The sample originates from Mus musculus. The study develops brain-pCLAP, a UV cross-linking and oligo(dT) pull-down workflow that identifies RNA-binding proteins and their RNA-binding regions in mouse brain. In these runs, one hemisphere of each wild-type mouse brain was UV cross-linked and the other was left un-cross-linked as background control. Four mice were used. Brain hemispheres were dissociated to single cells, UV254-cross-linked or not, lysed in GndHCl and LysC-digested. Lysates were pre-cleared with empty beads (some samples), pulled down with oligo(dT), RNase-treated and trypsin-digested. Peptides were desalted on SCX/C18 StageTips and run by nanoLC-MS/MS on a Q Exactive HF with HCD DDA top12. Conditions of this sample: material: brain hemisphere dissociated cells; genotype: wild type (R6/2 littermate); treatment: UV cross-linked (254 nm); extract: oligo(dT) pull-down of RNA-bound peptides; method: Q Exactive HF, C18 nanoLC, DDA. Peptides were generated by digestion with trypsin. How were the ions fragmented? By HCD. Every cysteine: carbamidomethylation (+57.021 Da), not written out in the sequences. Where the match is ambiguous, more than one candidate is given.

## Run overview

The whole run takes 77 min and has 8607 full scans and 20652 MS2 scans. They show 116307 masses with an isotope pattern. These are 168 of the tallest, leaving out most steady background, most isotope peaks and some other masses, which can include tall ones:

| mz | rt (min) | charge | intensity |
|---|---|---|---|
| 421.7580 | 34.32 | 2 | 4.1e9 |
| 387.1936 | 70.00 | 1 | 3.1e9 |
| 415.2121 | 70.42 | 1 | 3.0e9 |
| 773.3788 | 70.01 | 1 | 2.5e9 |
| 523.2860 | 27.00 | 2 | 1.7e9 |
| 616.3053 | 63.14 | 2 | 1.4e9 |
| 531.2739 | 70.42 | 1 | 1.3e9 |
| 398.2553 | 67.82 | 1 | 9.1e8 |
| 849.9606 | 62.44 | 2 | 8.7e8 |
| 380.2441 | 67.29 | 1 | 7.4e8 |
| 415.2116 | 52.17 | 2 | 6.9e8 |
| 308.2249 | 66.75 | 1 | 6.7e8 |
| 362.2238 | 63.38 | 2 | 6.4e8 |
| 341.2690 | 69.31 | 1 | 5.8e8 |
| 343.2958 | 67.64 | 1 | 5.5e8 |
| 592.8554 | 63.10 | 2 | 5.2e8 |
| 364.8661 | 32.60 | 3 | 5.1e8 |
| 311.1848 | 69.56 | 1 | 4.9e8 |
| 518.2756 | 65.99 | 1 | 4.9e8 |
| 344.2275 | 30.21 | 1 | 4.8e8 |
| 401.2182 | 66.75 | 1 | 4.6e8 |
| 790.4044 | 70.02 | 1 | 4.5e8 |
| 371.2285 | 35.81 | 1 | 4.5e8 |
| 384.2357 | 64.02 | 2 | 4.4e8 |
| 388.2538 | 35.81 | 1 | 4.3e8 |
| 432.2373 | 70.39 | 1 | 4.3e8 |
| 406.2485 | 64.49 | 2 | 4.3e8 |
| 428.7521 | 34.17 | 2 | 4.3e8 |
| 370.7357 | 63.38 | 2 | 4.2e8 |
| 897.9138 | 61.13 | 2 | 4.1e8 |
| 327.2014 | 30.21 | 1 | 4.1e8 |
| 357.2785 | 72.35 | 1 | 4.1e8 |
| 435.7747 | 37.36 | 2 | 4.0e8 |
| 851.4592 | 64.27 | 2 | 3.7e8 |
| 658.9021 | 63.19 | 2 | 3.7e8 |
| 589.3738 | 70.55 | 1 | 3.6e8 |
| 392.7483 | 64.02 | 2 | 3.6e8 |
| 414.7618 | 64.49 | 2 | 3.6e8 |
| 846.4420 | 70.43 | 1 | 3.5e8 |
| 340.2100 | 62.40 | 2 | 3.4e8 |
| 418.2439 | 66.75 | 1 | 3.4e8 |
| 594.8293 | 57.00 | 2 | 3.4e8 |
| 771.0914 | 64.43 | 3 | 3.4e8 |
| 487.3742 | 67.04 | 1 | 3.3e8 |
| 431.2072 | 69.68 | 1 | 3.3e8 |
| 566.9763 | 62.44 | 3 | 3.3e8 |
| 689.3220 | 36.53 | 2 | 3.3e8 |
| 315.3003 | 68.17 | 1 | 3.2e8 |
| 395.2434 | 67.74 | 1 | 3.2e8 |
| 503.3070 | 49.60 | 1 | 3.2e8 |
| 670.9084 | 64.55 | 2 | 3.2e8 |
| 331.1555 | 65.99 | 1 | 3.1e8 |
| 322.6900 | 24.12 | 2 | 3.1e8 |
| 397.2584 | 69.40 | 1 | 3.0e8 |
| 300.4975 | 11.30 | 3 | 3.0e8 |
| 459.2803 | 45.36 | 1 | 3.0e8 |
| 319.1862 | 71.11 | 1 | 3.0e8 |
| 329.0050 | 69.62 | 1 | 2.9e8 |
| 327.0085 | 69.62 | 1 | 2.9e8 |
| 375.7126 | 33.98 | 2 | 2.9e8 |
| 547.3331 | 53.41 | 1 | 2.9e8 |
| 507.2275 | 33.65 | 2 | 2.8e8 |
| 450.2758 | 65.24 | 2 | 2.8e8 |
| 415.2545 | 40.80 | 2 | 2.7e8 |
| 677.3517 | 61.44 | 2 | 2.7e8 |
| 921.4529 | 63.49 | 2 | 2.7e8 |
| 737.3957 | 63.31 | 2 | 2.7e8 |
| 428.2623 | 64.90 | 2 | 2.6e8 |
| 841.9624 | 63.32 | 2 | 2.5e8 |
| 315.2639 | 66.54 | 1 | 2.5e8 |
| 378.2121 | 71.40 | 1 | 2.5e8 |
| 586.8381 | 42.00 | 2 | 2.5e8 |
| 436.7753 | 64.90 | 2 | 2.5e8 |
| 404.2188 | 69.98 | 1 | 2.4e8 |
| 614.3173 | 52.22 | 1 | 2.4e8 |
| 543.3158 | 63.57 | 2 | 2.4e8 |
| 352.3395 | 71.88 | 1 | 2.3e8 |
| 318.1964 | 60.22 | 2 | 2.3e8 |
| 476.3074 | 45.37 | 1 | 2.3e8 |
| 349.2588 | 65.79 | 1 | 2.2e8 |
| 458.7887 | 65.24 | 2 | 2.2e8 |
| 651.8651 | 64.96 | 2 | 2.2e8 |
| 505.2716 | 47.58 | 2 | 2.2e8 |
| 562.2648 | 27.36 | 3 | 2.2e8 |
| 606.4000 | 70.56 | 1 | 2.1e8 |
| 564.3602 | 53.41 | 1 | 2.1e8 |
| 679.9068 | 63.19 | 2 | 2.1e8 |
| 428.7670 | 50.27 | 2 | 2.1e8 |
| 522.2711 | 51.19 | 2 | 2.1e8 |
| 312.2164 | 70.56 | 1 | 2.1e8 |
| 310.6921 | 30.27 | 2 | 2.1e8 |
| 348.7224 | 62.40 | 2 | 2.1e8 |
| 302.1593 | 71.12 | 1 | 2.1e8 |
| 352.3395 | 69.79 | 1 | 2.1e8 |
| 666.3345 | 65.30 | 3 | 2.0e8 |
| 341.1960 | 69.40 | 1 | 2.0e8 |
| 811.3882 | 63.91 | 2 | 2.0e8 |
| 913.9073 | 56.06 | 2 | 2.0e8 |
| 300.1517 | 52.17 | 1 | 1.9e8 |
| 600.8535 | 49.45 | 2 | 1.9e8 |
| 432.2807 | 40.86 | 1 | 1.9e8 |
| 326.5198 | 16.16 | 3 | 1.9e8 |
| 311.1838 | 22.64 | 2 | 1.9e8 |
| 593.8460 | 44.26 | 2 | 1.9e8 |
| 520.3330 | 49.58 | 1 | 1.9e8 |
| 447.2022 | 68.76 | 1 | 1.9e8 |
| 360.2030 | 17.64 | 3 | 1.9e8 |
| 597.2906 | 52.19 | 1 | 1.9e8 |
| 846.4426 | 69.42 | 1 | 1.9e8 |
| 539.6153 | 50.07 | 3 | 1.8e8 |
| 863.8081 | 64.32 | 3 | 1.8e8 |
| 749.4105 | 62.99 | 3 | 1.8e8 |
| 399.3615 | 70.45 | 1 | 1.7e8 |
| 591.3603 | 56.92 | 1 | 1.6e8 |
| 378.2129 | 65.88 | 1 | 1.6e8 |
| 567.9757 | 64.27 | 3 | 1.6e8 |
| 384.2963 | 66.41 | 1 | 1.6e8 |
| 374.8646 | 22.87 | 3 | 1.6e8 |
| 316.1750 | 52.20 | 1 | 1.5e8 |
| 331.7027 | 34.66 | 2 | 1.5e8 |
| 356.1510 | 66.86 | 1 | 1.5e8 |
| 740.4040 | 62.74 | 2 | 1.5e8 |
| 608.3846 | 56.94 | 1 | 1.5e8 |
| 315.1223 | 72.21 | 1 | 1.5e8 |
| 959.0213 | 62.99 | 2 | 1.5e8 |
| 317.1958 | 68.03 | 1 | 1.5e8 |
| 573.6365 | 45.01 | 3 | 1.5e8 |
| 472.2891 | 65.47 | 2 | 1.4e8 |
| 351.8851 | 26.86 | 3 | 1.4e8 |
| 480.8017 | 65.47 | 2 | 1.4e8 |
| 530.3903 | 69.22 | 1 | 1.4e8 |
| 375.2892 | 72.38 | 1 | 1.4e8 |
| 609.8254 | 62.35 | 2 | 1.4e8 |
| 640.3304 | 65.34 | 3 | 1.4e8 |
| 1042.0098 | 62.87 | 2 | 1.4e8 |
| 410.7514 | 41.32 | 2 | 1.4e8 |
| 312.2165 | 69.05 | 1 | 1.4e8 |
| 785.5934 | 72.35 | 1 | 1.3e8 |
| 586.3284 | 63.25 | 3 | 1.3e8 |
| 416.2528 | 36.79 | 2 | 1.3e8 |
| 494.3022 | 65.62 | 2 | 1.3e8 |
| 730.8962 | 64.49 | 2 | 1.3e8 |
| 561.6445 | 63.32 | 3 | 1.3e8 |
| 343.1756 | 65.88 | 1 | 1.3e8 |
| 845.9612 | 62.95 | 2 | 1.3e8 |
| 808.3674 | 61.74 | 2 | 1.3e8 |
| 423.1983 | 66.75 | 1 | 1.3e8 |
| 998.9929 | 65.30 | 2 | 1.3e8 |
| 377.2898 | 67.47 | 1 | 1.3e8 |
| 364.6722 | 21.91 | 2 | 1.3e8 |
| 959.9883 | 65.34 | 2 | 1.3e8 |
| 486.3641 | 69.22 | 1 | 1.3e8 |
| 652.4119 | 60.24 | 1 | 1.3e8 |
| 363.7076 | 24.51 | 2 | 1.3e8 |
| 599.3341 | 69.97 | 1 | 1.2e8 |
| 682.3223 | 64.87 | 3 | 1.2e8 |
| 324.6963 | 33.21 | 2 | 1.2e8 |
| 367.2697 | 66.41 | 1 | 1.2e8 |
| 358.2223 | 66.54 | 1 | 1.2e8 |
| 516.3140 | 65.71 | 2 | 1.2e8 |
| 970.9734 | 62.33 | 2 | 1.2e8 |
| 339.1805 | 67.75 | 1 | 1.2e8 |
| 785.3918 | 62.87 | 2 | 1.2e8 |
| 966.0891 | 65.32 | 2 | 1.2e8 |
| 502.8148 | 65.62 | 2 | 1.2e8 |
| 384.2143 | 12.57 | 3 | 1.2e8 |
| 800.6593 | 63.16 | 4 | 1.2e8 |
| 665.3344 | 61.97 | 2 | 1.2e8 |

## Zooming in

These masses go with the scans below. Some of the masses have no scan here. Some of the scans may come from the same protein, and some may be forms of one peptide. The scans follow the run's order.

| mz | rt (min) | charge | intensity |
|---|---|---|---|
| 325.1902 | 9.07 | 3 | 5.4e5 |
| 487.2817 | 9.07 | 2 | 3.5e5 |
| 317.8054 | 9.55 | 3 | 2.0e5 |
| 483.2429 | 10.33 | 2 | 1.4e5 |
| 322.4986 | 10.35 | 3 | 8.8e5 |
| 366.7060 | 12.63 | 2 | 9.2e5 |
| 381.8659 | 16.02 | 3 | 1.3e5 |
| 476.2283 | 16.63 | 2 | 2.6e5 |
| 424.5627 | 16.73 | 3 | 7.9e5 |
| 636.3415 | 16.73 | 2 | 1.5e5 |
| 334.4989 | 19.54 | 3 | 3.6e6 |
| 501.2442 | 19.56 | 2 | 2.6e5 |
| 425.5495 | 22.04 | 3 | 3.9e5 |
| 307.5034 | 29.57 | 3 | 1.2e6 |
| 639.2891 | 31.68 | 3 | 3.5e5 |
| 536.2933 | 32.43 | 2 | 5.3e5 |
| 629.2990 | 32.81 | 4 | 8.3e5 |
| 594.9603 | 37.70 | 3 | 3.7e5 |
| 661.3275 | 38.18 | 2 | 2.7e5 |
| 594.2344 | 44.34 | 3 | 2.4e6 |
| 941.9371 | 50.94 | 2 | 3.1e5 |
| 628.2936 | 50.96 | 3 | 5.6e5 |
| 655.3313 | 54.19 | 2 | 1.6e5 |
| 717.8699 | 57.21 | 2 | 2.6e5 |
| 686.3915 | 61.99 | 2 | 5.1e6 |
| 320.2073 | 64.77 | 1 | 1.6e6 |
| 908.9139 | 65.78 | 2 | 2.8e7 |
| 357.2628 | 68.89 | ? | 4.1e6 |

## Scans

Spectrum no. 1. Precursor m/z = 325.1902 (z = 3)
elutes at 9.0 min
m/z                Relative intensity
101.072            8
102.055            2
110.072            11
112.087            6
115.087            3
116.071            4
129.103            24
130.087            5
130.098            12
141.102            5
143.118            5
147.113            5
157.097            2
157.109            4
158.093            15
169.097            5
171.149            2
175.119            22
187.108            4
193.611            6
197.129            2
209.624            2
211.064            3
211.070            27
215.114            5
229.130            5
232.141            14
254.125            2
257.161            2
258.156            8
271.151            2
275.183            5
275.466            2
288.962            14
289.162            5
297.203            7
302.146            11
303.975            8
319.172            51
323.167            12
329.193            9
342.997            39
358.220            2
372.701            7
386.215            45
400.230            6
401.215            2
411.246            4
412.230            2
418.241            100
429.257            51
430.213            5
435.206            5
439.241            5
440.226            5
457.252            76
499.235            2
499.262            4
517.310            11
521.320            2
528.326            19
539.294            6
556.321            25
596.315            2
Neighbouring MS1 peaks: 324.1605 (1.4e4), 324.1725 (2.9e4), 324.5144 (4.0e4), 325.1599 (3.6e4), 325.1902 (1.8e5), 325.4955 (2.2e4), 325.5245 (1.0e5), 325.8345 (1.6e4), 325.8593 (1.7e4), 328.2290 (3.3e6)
Top hit: RTQAVVSGR, probability 0.99
Source protein: YTH domain-containing protein 1 (Ythdc1, E9Q5K9)
Assignments:
ion	m/z
Q immonium	101.07
R-NH3 immonium	112.09
y1-H2O	157.11
y1-NH3	158.09
internal VS-H2O	169.10
y1	175.12
internal VS	187.11
b3^2+	193.61
y4^2+	209.62
y2-NH3	215.11
b4^2+	229.13
y2	232.14
b2	258.16
y3-NH3	302.15
y3	319.17
a3	358.22
b3	386.22
y4-H2O	400.23
y4-NH3	401.22
y4	418.24
a4	429.26
b4-H2O	439.24
b4-NH3	440.23
b4	457.25
y5	517.31
a5	528.33
b5-NH3	539.29
b5	556.32

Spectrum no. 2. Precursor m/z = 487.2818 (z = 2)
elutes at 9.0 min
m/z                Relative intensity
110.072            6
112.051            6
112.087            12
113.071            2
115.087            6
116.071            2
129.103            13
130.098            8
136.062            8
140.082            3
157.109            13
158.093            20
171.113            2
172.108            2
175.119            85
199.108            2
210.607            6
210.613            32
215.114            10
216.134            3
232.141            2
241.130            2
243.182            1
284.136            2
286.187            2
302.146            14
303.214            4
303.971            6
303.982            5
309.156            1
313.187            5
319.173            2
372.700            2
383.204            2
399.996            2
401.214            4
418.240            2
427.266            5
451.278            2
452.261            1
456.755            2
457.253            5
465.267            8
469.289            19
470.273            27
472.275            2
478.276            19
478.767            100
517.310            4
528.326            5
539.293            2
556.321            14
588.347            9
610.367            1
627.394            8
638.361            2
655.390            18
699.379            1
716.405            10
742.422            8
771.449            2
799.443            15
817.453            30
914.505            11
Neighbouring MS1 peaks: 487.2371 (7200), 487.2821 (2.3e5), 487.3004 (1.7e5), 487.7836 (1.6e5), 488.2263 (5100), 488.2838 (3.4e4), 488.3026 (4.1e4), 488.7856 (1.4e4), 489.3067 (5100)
The same neutral mass as scan 1, in a different charge state and at about the same time. Recurring here: that scan's b4, b5, y1, y2, y3, y4 and y5.
Top hit: RTQAVVSGR, probability 0.99
Source protein: YTH domain-containing protein 1 (Ythdc1, E9Q5K9)
Assignments:
ion	m/z
R-NH3 immonium	112.09
y1-H2O	157.11
y1-NH3	158.09
internal AV	171.11
y1	175.12
y2-NH3	215.11
y2	232.14
b2-NH3	241.13
y3-NH3	302.15
y3	319.17
y4-NH3	401.21
y4	418.24
b4	457.25
prec-H2O^2+	478.28
prec-NH3^2+	478.77
y5	517.31
a5	528.33
b5-NH3	539.29
b5	556.32
y6	588.35
a6	627.39
b6-NH3	638.36
b6	655.39
y7-NH3	699.38
y7	716.41
b7	742.42
a8	771.45
b8	799.44
y8	817.45

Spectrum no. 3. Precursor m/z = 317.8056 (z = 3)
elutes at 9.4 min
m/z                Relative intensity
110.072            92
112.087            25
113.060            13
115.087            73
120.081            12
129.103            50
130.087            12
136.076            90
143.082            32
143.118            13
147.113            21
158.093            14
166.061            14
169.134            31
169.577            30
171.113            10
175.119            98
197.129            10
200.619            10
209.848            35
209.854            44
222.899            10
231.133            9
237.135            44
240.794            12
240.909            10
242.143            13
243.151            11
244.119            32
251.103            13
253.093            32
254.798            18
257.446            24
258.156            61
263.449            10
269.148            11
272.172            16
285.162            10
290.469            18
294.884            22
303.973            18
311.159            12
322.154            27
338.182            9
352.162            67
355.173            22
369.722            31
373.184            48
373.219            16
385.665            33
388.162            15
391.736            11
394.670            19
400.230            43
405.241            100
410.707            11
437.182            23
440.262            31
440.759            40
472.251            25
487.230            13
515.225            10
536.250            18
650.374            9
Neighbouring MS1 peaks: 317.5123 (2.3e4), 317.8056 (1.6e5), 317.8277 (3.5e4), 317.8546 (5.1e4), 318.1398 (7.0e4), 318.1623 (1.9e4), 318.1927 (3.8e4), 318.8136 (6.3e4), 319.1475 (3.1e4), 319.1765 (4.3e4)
Top hit: VHDYDM[+15.9949]R, probability 0.95
Source protein: YTH domain-containing protein 1 (Ythdc1, E9Q5K9)
Assignments:
ion	m/z
H immonium	110.07
R-NH3 immonium	112.09
Y immonium	136.08
y1-NH3	158.09
y1	175.12
b2	237.14
y2-CH4SO	258.16
y2	322.15
b3	352.16
y3-CH4SO	373.18
y3	437.18
a4	487.23
b4	515.23
y4-CH4SO	536.25

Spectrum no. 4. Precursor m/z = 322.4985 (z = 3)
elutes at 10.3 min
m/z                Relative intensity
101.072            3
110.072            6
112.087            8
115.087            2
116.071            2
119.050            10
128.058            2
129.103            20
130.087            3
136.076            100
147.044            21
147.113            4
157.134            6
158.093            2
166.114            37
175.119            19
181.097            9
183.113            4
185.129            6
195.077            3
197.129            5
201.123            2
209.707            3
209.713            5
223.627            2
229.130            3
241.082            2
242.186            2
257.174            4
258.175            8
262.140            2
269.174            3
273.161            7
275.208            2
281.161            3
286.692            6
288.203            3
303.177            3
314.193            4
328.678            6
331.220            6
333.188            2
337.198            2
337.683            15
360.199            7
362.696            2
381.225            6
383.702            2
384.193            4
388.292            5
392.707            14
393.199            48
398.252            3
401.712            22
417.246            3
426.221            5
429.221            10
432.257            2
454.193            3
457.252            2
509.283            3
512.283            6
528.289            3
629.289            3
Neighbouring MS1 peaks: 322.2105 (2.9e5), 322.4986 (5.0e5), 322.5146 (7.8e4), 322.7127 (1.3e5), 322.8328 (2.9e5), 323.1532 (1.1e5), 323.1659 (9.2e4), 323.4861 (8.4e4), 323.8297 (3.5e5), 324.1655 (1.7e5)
Top hit: YQEVDRR, probability 0.99
Source protein: a variant or close relative of YTH domain-containing protein 1 (Ythdc1, E9Q5K9)
Assignments:
ion	m/z
Q immonium	101.07
R-NH3 immonium	112.09
Y immonium	136.08
y1-NH3	158.09
y2^2+	166.11
y1	175.12
y3^2+	223.63
y4^2+	273.16
y2-NH3	314.19
y5-H2O^2+	328.68
y2	331.22
y5^2+	337.68
y6-H2O^2+	392.71
y6-NH3^2+	393.20
y6^2+	401.71
y3-NH3	429.22
y4-NH3	528.29

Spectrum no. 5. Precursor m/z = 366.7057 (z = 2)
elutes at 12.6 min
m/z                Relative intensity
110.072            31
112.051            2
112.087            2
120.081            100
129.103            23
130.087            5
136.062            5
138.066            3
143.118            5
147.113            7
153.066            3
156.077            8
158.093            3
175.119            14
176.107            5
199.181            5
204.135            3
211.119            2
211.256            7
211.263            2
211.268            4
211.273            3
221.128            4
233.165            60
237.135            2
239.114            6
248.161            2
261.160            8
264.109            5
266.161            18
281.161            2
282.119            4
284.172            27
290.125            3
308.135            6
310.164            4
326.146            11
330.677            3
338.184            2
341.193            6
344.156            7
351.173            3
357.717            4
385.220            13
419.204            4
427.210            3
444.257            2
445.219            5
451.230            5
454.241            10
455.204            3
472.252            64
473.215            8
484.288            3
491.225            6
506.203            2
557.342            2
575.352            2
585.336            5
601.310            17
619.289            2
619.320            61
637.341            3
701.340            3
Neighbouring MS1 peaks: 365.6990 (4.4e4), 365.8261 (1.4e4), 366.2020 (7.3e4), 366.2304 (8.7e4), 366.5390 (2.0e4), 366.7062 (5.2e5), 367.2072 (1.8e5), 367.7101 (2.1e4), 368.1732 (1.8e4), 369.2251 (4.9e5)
Top hit: no reliable match

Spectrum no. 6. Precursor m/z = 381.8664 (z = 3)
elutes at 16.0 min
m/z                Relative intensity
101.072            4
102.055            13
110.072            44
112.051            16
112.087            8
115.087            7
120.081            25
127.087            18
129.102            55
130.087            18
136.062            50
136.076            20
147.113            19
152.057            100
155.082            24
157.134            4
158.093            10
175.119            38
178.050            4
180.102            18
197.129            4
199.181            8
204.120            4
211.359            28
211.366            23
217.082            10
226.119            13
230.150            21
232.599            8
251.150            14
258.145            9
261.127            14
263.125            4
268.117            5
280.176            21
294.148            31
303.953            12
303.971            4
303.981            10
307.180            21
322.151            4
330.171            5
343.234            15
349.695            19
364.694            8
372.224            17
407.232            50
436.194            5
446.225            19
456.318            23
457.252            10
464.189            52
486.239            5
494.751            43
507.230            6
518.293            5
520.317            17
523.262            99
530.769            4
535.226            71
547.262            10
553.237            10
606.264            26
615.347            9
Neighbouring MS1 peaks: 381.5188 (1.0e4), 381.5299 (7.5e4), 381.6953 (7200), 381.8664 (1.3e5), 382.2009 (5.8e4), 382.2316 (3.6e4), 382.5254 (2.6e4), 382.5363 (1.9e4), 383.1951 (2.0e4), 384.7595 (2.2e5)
Top hit: ETHNAAIIM[+15.9949]K, probability 0.99
Source protein: Glia maturation factor beta (Gmfb, Q9CQI3)
Assignments:
ion	m/z
a1	102.06
H immonium	110.07
y1-H2O	129.10
y1-NH3	130.09
y1	147.11
y3^2+	204.12
y2-CH4SO	230.15
b4-H2O^2+	232.60
b5-H2O^2+	268.12
y2	294.15
y3-CH4SO	343.23
y3	407.23
y4-CH4SO	456.32
y8^2+	457.25
b4-H2O	464.19
y4	520.32
b5-H2O	535.23
b5	553.24
b6-H2O	606.26

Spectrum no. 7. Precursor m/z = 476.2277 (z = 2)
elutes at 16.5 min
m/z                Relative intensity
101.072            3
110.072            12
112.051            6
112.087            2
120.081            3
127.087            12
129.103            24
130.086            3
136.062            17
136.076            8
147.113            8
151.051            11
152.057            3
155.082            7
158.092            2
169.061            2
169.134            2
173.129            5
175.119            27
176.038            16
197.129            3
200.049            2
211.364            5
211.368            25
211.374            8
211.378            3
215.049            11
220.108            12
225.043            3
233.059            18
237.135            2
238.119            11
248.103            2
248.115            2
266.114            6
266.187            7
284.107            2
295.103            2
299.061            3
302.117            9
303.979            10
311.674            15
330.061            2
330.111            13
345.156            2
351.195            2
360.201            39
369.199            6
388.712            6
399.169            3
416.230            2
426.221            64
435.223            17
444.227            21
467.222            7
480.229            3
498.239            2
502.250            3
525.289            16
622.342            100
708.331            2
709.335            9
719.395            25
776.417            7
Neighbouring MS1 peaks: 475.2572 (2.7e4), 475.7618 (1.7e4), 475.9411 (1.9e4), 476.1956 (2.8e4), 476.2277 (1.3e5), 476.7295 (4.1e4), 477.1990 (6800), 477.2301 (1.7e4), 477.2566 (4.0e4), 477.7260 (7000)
Top hit: [+27.9949]-M[+15.9949]GPPVGGHR, probability 0.90
Source protein: Heterogeneous nuclear ribonucleoprotein L (Hnrnpl, Q8R081)
Assignments:
ion	m/z
H immonium	110.07
R-NH3 immonium	112.09
internal GP-CO	127.09
internal GP	155.08
y1-NH3	158.09
b2-CH4SO	169.06
internal PV-CO	169.13
y1	175.12
b1	176.04
internal PV	197.13
b2-H2O	215.05
b2	233.06
b3-CH4SO	266.11
a3	302.12
y6^2+	311.67
b3	330.11
y7^2+	360.20
y3	369.20
y8^2+	388.71
y4	426.22
prec-CH4SO^2+	444.23
prec-H2O^2+	467.22
y5	525.29
y6	622.34
y7	719.40
y8	776.42

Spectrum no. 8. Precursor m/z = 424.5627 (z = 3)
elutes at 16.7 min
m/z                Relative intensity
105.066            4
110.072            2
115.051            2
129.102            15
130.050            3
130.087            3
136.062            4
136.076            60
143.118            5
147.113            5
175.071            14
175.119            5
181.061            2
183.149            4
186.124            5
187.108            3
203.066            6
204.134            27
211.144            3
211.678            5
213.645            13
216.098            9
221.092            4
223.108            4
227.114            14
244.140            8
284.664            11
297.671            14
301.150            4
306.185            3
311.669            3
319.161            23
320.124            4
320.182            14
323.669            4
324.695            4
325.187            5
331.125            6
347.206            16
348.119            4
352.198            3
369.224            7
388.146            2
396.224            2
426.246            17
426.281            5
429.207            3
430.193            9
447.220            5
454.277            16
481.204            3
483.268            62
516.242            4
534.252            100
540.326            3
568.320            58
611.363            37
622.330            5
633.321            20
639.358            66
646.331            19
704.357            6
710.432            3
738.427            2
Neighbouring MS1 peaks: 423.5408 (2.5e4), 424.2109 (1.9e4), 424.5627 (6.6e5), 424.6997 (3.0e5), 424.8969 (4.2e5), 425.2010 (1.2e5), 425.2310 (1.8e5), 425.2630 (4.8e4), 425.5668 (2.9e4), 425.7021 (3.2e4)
Top hit: SRPLNAVSQDGK, probability 0.99
Source protein: Y-box-binding protein 3 (Ybx3, Q9JKB3)
Assignments:
ion	m/z
y1-H2O	129.10
y1-NH3	130.09
y1	147.11
internal PL-CO	183.15
y2-H2O	186.12
y2-NH3	187.11
y2	204.13
internal PL	211.14
internal SQ	216.10
b2-NH3	227.11
b2	244.14
b5^2+	284.66
y3-H2O	301.15
b6-NH3^2+	311.67
y3	319.16
b6^2+	320.18
internal PLN	325.19
internal SQD	331.13
internal SQDG	388.15
internal PLNA	396.22
a4	426.28
y4-H2O	429.21
y4-NH3	430.19
y4	447.22
b4	454.28
y5-H2O	516.24
y5	534.25
a5	540.33
b5	568.32
a6	611.36
b6-NH3	622.33
y6	633.32
b6	639.36
y7	704.36
a7	710.43
b7	738.43

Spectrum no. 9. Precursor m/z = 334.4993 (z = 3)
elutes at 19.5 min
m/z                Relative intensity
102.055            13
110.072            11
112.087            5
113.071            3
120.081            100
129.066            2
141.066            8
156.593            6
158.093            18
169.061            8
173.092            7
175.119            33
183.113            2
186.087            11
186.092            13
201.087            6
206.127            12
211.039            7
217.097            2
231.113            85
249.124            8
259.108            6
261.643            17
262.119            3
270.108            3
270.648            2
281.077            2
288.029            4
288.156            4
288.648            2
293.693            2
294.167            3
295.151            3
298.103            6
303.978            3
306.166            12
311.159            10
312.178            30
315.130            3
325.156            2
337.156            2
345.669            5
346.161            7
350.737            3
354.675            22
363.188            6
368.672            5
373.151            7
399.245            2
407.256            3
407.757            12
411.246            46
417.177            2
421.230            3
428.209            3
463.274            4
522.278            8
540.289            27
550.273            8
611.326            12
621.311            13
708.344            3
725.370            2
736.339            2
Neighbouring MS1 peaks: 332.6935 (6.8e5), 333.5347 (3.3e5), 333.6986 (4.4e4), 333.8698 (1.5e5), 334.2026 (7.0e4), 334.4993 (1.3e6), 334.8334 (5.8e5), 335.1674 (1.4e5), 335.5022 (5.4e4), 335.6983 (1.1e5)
Top hit: EFNAEVHR, probability 0.99
Source protein: Large ribosomal subunit protein uL18 (Rpl5, P47962)
Assignments:
ion	m/z
a1	102.06
H immonium	110.07
R-NH3 immonium	112.09
F immonium	120.08
y2^2+	156.59
y1-NH3	158.09
internal AE-CO	173.09
y1	175.12
internal NA	186.09
internal AE	201.09
y3^2+	206.13
a2	249.12
b2-H2O	259.11
y4-H2O^2+	261.64
internal FN	262.12
y4^2+	270.65
y2-H2O	294.17
y2-NH3	295.15
y5^2+	306.17
y2	312.18
internal NAE	315.13
y6-NH3^2+	354.68
y6^2+	363.19
b3-H2O	373.15
y3	411.25
y7-NH3^2+	428.21
y4-H2O	522.28
y4	540.29
y5	611.33
y6-NH3	708.34
y6	725.37

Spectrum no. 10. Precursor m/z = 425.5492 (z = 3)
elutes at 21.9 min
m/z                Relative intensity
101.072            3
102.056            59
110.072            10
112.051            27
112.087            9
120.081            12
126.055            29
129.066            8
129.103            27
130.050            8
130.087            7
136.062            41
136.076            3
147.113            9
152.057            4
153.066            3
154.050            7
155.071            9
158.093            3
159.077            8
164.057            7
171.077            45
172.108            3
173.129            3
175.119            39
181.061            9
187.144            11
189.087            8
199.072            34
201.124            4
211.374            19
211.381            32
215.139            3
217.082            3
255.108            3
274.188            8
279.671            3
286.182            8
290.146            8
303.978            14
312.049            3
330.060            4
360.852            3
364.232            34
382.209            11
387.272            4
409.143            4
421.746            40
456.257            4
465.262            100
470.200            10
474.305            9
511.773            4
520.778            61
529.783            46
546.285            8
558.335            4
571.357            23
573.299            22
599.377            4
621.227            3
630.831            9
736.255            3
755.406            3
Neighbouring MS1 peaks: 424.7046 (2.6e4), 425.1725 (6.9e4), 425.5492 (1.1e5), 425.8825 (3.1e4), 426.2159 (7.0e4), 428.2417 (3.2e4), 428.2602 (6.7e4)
Top hit: ESESDRPSLVR, probability 0.99
Source protein: Eukaryotic translation initiation factor 4E transporter (Eif4enif1, Q9EST3)
Assignments:
ion	m/z
a1	102.06
R-NH3 immonium	112.09
y1-NH3	158.09
internal SL-CO	173.13
y1	175.12
a2	189.09
b2-H2O	199.07
internal SL	201.12
b2	217.08
y2	274.19
y5^2+	286.18
y6^2+	364.23
y3	387.27
y7^2+	421.75
y8-H2O^2+	456.26
y8^2+	465.26
y4	474.31
y9-H2O^2+	520.78
y9^2+	529.78
y5	571.36
y10^2+	573.30

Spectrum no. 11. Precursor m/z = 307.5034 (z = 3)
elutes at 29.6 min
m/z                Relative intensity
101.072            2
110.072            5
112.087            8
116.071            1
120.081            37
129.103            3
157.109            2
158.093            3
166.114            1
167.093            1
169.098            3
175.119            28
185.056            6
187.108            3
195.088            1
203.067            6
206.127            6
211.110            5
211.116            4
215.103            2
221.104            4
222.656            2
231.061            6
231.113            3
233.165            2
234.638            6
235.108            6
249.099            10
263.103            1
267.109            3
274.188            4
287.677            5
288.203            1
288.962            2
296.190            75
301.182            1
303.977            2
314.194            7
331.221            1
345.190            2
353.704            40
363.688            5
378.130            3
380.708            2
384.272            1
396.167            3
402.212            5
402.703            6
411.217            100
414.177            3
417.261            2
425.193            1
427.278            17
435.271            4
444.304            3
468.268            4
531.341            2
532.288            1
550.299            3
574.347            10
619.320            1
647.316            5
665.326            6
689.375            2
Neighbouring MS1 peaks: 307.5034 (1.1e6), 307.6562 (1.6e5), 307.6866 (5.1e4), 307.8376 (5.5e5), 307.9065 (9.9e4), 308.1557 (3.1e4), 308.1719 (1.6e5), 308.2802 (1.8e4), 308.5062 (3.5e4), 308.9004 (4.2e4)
Top hit: VDDFLRR, probability 0.99
Source protein: YTH domain-containing protein 1 (Ythdc1, E9Q5K9)
Assignments:
ion	m/z
R-NH3 immonium	112.09
F immonium	120.08
y1-H2O	157.11
y1-NH3	158.09
y2^2+	166.11
y1	175.12
a2	187.11
internal DD-CO	203.07
b2	215.10
y3^2+	222.66
internal DD	231.06
internal DF-CO	235.11
internal DF	263.10
y4-NH3^2+	287.68
y4^2+	296.19
y2-NH3	314.19
y2	331.22
y5-NH3^2+	345.19
y5^2+	353.70
internal DDF	378.13
y6-H2O^2+	402.21
y6-NH3^2+	402.70
y6^2+	411.22
internal FLR	417.26
y3-NH3	427.28
y3	444.30
internal DFLR	532.29
y4-NH3	574.35
y5-NH3	689.38

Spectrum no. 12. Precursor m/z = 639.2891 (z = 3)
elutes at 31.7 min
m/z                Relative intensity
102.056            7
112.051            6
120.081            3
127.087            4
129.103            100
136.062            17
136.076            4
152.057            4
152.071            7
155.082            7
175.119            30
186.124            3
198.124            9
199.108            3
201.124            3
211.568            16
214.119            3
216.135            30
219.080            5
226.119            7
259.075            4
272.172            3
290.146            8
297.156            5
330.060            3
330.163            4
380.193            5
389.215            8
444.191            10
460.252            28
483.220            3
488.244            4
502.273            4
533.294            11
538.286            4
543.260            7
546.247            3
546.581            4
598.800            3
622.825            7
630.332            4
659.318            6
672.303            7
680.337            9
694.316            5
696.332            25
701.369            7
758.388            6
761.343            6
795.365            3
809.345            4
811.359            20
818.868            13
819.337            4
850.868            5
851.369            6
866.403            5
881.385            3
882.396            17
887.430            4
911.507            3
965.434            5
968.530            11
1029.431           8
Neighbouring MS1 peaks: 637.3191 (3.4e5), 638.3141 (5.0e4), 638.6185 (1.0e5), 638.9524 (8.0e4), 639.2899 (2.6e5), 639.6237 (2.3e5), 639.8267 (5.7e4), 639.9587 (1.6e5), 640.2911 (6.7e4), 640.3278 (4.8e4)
Top hit: SKPGAAM[+15.9949]VEM[+31.9898]ADGYAVDR, probability 0.55; SKP[+15.9949]GAAMVEM[+31.9898]ADGYAVDR, probability 0.35
Source protein: Heterogeneous nuclear ribonucleoprotein L (Hnrnpl, Q8R081)
Assignments, assuming the first:
ion	m/z
E immonium	102.06
Y immonium	136.08
y1	175.12
b2-H2O	198.12
b2-NH3	199.11
b2	216.14
internal PGA	226.12
y2	290.15
internal PGAA	297.16
b7^2+	330.16
y3	389.22
internal PGAAM[+15.9949]	444.19
y4	460.25
internal PGAAM[+15.9949]V	543.26
b7	659.32
y6	680.34
b8	758.39
y7	795.37
y16-CH4SO^2+	818.87
y16^2+	850.87
y16^2+ isotope	851.37
y8	866.40
b9	887.43
y9	1029.43

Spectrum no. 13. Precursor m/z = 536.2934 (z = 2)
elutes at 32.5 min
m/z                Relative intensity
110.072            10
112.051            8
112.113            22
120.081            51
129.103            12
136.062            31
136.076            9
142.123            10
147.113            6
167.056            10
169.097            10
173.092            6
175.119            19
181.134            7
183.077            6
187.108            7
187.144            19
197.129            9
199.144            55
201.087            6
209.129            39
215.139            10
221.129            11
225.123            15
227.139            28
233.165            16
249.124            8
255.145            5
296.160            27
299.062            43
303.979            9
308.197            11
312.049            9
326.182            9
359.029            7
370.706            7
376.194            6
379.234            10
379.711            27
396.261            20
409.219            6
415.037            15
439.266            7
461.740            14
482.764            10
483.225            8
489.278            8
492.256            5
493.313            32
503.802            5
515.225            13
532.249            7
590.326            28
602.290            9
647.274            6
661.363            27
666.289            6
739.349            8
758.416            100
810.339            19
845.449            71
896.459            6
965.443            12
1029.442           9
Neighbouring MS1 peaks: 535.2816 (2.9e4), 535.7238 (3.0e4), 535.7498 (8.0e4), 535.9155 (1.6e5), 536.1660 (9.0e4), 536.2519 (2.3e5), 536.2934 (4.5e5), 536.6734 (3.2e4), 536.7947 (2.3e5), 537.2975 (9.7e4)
Top hit: not identified

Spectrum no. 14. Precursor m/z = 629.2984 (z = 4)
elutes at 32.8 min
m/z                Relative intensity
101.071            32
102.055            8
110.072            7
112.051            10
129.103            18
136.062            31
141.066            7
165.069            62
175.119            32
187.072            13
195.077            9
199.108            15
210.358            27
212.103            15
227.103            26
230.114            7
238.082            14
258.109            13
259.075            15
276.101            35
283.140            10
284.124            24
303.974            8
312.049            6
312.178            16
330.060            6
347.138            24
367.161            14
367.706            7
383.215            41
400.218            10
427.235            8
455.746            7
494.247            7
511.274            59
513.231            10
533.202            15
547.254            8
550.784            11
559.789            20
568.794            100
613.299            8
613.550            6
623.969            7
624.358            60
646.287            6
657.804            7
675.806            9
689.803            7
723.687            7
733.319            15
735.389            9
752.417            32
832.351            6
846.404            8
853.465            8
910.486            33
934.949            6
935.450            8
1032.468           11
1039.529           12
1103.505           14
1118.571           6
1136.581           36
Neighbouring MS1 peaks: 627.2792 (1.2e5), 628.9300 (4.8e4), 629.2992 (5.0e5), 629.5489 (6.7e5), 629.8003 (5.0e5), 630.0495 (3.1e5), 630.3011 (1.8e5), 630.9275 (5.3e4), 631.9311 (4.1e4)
Top hit: M[+15.9949]QAGEIGEM[+15.9949]KDGVPEGTQLQAHR, probability 0.99
Source protein: Y-box-binding protein 3 (Ybx3, Q9JKB3)
Assignments:
ion	m/z
Q immonium	101.07
E immonium	102.06
H immonium	110.07
y1	175.12
internal GE	187.07
internal PE-CO	199.11
b2-CH4SO	212.10
internal PE	227.10
internal TQ	230.11
internal AGE	258.11
b2-NH3	259.08
b2	276.10
b3-CH4SO	283.14
internal PEG	284.12
y2	312.18
b3	347.14
y3	383.22
internal KDGV	400.22
y7^2+	427.24
y8^2+	455.75
y4-NH3	494.25
y4	511.27
internal PEGTQ	513.23
b5	533.20
y10-H2O^2+	559.79
y10^2+	568.79
prec-CH4SO^4+	613.30
prec-CH4SO^4+ isotope	613.55
y5	624.36
b6	646.29
b13^2+	689.80
y6-NH3	735.39
y6	752.42
b8	832.35
y7	853.47
y8	910.49
y17^2+	934.95
y17^2+ isotope	935.45
y9	1039.53
y10-H2O	1118.57
y10	1136.58

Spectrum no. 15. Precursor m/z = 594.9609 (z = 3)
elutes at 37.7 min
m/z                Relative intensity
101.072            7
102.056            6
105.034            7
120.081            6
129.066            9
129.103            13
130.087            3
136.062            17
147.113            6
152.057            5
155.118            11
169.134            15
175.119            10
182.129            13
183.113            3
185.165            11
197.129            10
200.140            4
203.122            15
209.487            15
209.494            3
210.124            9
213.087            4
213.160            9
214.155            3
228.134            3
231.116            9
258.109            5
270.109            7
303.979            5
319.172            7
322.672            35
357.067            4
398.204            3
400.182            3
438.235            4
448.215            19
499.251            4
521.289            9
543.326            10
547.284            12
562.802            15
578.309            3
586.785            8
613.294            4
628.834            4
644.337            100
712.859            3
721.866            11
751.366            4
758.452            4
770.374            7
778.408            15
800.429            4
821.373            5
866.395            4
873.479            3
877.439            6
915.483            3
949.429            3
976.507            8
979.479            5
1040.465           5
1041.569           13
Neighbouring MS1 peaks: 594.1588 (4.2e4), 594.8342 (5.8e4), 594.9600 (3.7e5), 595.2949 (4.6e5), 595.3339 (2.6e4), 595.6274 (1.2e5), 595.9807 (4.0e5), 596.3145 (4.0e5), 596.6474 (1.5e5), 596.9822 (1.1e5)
Top hit: GAEAANVTGPDGVPVEGSR, probability 0.99
Source protein: Y-box-binding protein 3 (Ybx3, Q9JKB3)
Assignments:
ion	m/z
a2	101.07
E immonium	102.06
b2	129.07
y1	175.12
b3	258.11
internal GPD	270.11
y3	319.17
y6^2+	322.67
b5	400.18
y4	448.22
y5	547.28
b7	613.29
y6	644.34
y8	800.43
b12	1040.47

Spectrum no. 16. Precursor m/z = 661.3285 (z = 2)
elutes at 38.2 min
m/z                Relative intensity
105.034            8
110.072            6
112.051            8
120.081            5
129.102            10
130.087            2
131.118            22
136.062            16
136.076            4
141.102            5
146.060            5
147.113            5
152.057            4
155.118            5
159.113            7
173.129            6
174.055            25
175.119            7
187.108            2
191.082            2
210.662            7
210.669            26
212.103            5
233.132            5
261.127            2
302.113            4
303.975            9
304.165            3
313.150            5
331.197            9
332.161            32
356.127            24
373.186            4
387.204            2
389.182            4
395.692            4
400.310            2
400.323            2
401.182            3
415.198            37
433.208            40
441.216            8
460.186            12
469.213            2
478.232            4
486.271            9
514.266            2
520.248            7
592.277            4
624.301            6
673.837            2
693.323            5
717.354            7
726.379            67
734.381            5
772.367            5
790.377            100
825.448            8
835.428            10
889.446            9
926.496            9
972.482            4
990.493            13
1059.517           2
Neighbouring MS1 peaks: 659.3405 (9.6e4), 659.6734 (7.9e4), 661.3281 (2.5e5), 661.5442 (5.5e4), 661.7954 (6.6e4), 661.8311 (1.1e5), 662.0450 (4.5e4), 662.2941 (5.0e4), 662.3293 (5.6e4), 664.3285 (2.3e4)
Top hit: LW[+31.9898]TVPTNM[+15.9949]PSK, probability 0.90
Source protein: Oligodendrocyte-myelin glycoprotein (Omg, Q63912)
Assignments:
ion	m/z
y1-H2O	129.10
y1-NH3	130.09
y1	147.11
a2	304.17
internal PTN	313.15
y3	331.20
b2	332.16
y7^2+	395.69
b3-H2O	415.20
b3	433.21
internal PTNM[+15.9949]	460.19
y4	478.23
b4-H2O	514.27
y5	592.28
y6	693.32
y7-CH4SO	726.38
y7-H2O	772.37
y7	790.38
y8-CH4SO	825.45
y8	889.45
y9-CH4SO	926.50
y9-H2O	972.48
y9	990.49

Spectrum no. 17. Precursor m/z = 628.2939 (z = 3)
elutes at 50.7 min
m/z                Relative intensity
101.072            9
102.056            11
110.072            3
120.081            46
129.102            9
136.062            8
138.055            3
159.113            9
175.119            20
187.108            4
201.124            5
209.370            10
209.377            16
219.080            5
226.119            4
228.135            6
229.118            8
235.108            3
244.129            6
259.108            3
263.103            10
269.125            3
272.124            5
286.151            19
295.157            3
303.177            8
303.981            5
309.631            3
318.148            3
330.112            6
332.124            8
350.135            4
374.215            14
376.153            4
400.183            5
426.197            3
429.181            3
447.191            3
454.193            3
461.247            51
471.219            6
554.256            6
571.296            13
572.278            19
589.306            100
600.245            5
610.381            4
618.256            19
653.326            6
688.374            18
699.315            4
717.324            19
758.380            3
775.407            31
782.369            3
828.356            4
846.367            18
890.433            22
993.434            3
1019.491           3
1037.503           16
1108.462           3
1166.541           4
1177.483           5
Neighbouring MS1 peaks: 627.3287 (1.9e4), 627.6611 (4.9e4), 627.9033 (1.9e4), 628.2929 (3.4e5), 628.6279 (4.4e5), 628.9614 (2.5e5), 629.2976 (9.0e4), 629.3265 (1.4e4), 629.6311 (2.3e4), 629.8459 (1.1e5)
Top hit: N[+0.9840]GVQAM[+15.9949]VEFDSVQSAQR, probability 0.99
Source protein: Heterogeneous nuclear ribonucleoprotein L (Hnrnpl, Q8R081)
Assignments:
ion	m/z
Q immonium	101.07
E immonium	102.06
F immonium	120.08
internal SV-CO	159.11
y1	175.12
internal SV	187.11
internal VE-CO	201.12
internal AM[+15.9949]	219.08
internal VQ	228.14
internal VE	229.12
internal FD-CO	235.11
a3	244.13
internal FD	263.10
b3	272.12
y2-NH3	286.15
y5^2+	295.16
y2	303.18
internal AM[+15.9949]V	318.15
internal FDS-H2O	332.12
internal FDS	350.14
y3	374.22
internal M[+15.9949]VE	376.15
b4	400.18
internal AM[+15.9949]VE	447.19
b5-NH3	454.19
y4	461.25
b5	471.22
b6-CH4SO	554.26
y5-H2O	571.30
y5-NH3	572.28
y5	589.31
b6-H2O	600.25
b6	618.26
b7-CH4SO	653.33
y6	688.37
b7-H2O	699.32
b7	717.32
y7-NH3	758.38
y7	775.41
b8-CH4SO	782.37
b8-H2O	828.36
b8	846.37
y8	890.43
b9	993.43
y9-H2O	1019.49
y9	1037.50
b10	1108.46
y10	1166.54
b11-H2O	1177.48

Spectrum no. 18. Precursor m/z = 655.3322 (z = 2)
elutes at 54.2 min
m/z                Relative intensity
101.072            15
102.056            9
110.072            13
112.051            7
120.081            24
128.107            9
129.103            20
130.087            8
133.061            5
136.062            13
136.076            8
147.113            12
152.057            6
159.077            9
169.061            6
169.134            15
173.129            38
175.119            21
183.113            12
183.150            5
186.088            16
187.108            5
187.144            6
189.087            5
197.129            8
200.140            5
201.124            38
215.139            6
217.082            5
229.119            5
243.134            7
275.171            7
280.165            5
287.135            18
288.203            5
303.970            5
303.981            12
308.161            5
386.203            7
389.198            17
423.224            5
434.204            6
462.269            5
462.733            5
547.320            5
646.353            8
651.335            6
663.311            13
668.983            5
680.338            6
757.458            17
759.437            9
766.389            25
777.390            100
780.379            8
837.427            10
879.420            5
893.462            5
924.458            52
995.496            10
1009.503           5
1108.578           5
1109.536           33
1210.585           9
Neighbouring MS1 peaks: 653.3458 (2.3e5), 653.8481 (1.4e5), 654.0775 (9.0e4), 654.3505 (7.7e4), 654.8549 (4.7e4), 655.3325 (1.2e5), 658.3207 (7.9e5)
Top hit: VTGQFPW[+31.9898]SSLR, probability 0.90
Source protein: Sorting and assembly machinery component 50 homolog (Samm50, Q8BGH2)
Assignments:
ion	m/z
Q immonium	101.07
F immonium	120.08
internal TG	159.08
a2	173.13
y1	175.12
b2-H2O	183.11
internal GQ	186.09
b2	201.12
internal TGQ	287.14
y2	288.20
b4	386.20
y6^2+	389.20
internal TGQF	434.20
y4	462.27
y7^2+	462.73
y5-NH3	663.31
y5	680.34
y6	777.39
y7	924.46
y9	1109.54
y10	1210.59

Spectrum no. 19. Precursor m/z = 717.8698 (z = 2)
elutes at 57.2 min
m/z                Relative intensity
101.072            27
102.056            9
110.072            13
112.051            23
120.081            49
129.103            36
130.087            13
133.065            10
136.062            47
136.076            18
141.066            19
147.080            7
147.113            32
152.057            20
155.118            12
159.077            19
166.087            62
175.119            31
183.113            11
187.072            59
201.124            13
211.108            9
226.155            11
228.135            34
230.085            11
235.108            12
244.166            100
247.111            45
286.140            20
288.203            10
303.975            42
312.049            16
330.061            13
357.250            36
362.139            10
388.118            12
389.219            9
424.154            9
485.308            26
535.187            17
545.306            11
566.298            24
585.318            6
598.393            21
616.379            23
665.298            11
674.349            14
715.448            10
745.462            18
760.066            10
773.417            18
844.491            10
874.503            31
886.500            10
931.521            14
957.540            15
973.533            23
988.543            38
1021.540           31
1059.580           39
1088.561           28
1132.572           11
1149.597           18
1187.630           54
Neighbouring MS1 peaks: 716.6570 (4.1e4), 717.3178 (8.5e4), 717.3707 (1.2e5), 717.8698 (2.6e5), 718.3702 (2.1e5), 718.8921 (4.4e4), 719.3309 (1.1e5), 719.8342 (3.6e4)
Top hit: GEVQM[+15.9949]EFIQLPK, probability 0.99
Source protein: Microtubule-associated protein 2 (Map2, P20357)
Assignments:
ion	m/z
Q immonium	101.07
E immonium	102.06
F immonium	120.08
y1-H2O	129.10
y1-NH3	130.09
y1	147.11
a2	159.08
b2	187.07
y2-H2O	226.16
y2	244.17
b3	286.14
y3	357.25
internal FIQ	389.22
internal M[+15.9949]EF	424.15
y4	485.31
y9-H2O^2+	566.30
y5	598.39
y6	745.46
y7	874.50
y8-CH4SO	957.54
y8	1021.54
y9-NH3	1132.57
y9	1149.60

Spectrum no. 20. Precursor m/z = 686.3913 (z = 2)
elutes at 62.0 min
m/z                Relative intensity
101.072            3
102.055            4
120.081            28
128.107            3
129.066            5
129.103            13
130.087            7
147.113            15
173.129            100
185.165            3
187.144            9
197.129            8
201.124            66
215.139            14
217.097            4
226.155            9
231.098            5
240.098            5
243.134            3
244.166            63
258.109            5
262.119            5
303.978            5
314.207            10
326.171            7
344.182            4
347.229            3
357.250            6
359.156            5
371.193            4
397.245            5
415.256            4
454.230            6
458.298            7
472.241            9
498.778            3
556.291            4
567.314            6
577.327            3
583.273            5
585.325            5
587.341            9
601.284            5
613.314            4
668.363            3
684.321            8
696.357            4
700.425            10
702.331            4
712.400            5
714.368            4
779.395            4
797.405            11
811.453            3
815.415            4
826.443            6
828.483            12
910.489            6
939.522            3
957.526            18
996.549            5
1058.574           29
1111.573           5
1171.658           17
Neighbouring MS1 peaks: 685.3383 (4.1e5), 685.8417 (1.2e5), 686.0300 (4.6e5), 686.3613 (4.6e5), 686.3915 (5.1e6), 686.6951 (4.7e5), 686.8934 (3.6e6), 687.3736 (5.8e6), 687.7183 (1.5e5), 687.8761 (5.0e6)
Top hit: SILTEQLETIPK, probability 0.99
Source protein: Microtubule-associated protein 2 (Map2, P20357)
Assignments:
ion	m/z
Q immonium	101.07
E immonium	102.06
y1-H2O	129.10
y1-NH3	130.09
y1	147.11
a2	173.13
internal LT-CO	187.14
internal LT-H2O	197.13
b2	201.12
internal LT	215.14
y2-H2O	226.16
internal TE	231.10
internal EQ-H2O	240.10
internal LE	243.13
y2	244.17
internal EQ	258.11
b3	314.21
internal LTE-H2O	326.17
internal LTE	344.18
y3	357.25
internal TEQ	359.16
internal EQL	371.19
b4-H2O	397.25
b4	415.26
y4	458.30
internal LTEQ	472.24
y10-H2O^2+	577.33
y5	587.34
y6	700.43
y7-NH3	811.45
y7	828.48
y8-H2O	939.52
y8	957.53
y9	1058.57
y10	1171.66

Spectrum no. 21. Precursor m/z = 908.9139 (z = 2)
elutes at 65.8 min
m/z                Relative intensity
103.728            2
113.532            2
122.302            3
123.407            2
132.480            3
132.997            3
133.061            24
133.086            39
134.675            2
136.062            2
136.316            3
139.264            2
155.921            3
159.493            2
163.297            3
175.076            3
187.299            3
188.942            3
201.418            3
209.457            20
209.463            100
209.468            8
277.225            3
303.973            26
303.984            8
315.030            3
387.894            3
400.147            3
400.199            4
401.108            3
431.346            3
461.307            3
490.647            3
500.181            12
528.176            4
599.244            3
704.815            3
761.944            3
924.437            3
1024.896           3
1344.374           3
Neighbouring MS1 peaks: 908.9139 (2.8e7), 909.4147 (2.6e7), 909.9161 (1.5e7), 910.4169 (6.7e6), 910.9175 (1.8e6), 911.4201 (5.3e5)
Top hit: unknown

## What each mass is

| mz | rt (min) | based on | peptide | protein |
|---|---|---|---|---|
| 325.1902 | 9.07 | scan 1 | RTQAVVSGR | Ythdc1 |
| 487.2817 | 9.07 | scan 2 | RTQAVVSGR | Ythdc1 |
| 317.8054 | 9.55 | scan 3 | VHDYDM[+15.9949]R | Ythdc1 |
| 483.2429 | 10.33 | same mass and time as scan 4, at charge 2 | YQEVDRR | a variant or close relative of Ythdc1 |
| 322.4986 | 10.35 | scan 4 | YQEVDRR | a variant or close relative of Ythdc1 |
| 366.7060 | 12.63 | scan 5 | not assigned | - |
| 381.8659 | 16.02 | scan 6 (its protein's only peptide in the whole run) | ETHNAAIIM[+15.9949]K | Gmfb (rests on one peptide) |
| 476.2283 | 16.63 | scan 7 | [+27.9949]-M[+15.9949]GPPVGGHR | Hnrnpl |
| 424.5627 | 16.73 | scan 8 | SRPLNAVSQDGK | Ybx3 |
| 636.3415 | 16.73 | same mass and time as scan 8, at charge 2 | SRPLNAVSQDGK | Ybx3 |
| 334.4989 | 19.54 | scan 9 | EFNAEVHR | Rpl5 |
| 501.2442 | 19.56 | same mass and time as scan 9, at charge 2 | EFNAEVHR | Rpl5 |
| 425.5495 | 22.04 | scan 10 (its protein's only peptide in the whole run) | ESESDRPSLVR | Eif4enif1 (rests on one peptide) |
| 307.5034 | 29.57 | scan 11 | VDDFLRR | Ythdc1 |
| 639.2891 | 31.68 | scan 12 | SKPGAAM[+15.9949]VEM[+31.9898]ADGYAVDR (site uncertain) | Hnrnpl |
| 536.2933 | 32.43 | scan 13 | not assigned | - |
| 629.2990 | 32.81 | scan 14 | M[+15.9949]QAGEIGEM[+15.9949]KDGVPEGTQLQAHR | Ybx3 |
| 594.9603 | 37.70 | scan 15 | GAEAANVTGPDGVPVEGSR | Ybx3 |
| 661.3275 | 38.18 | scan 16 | LW[+31.9898]TVPTNM[+15.9949]PSK | Omg |
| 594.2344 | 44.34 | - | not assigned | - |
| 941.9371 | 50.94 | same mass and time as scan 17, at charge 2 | N[+0.9840]GVQAM[+15.9949]VEFDSVQSAQR | Hnrnpl |
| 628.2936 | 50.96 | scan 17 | N[+0.9840]GVQAM[+15.9949]VEFDSVQSAQR | Hnrnpl |
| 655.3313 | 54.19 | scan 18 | VTGQFPW[+31.9898]SSLR | Samm50 |
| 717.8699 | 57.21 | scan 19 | GEVQM[+15.9949]EFIQLPK | Map2 |
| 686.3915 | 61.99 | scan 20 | SILTEQLETIPK | Map2 |
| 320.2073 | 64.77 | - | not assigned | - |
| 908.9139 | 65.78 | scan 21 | not assigned | - |
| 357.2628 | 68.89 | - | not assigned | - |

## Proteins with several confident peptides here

- Scans 1, 2, 3, 4 and 11: 4 peptides of YTH domain-containing protein 1 (Ythdc1, E9Q5K9) or of its close relatives.
- Scans 7, 12 and 17: 3 peptides of Heterogeneous nuclear ribonucleoprotein L (Hnrnpl, Q8R081). These scans cover residues 227-243, 342-350 and 414-431 of its 586 residues.
- Scans 8, 14 and 15: 3 peptides of Y-box-binding protein 3 (Ybx3, Q9JKB3). These scans cover residues 143-161, 251-273 and 328-339 of its 361 residues.
- Scans 19 and 20: 2 peptides of Microtubule-associated protein 2 (Map2, P20357). These scans cover residues 1196-1207 and 1403-1414 of its 1828 residues.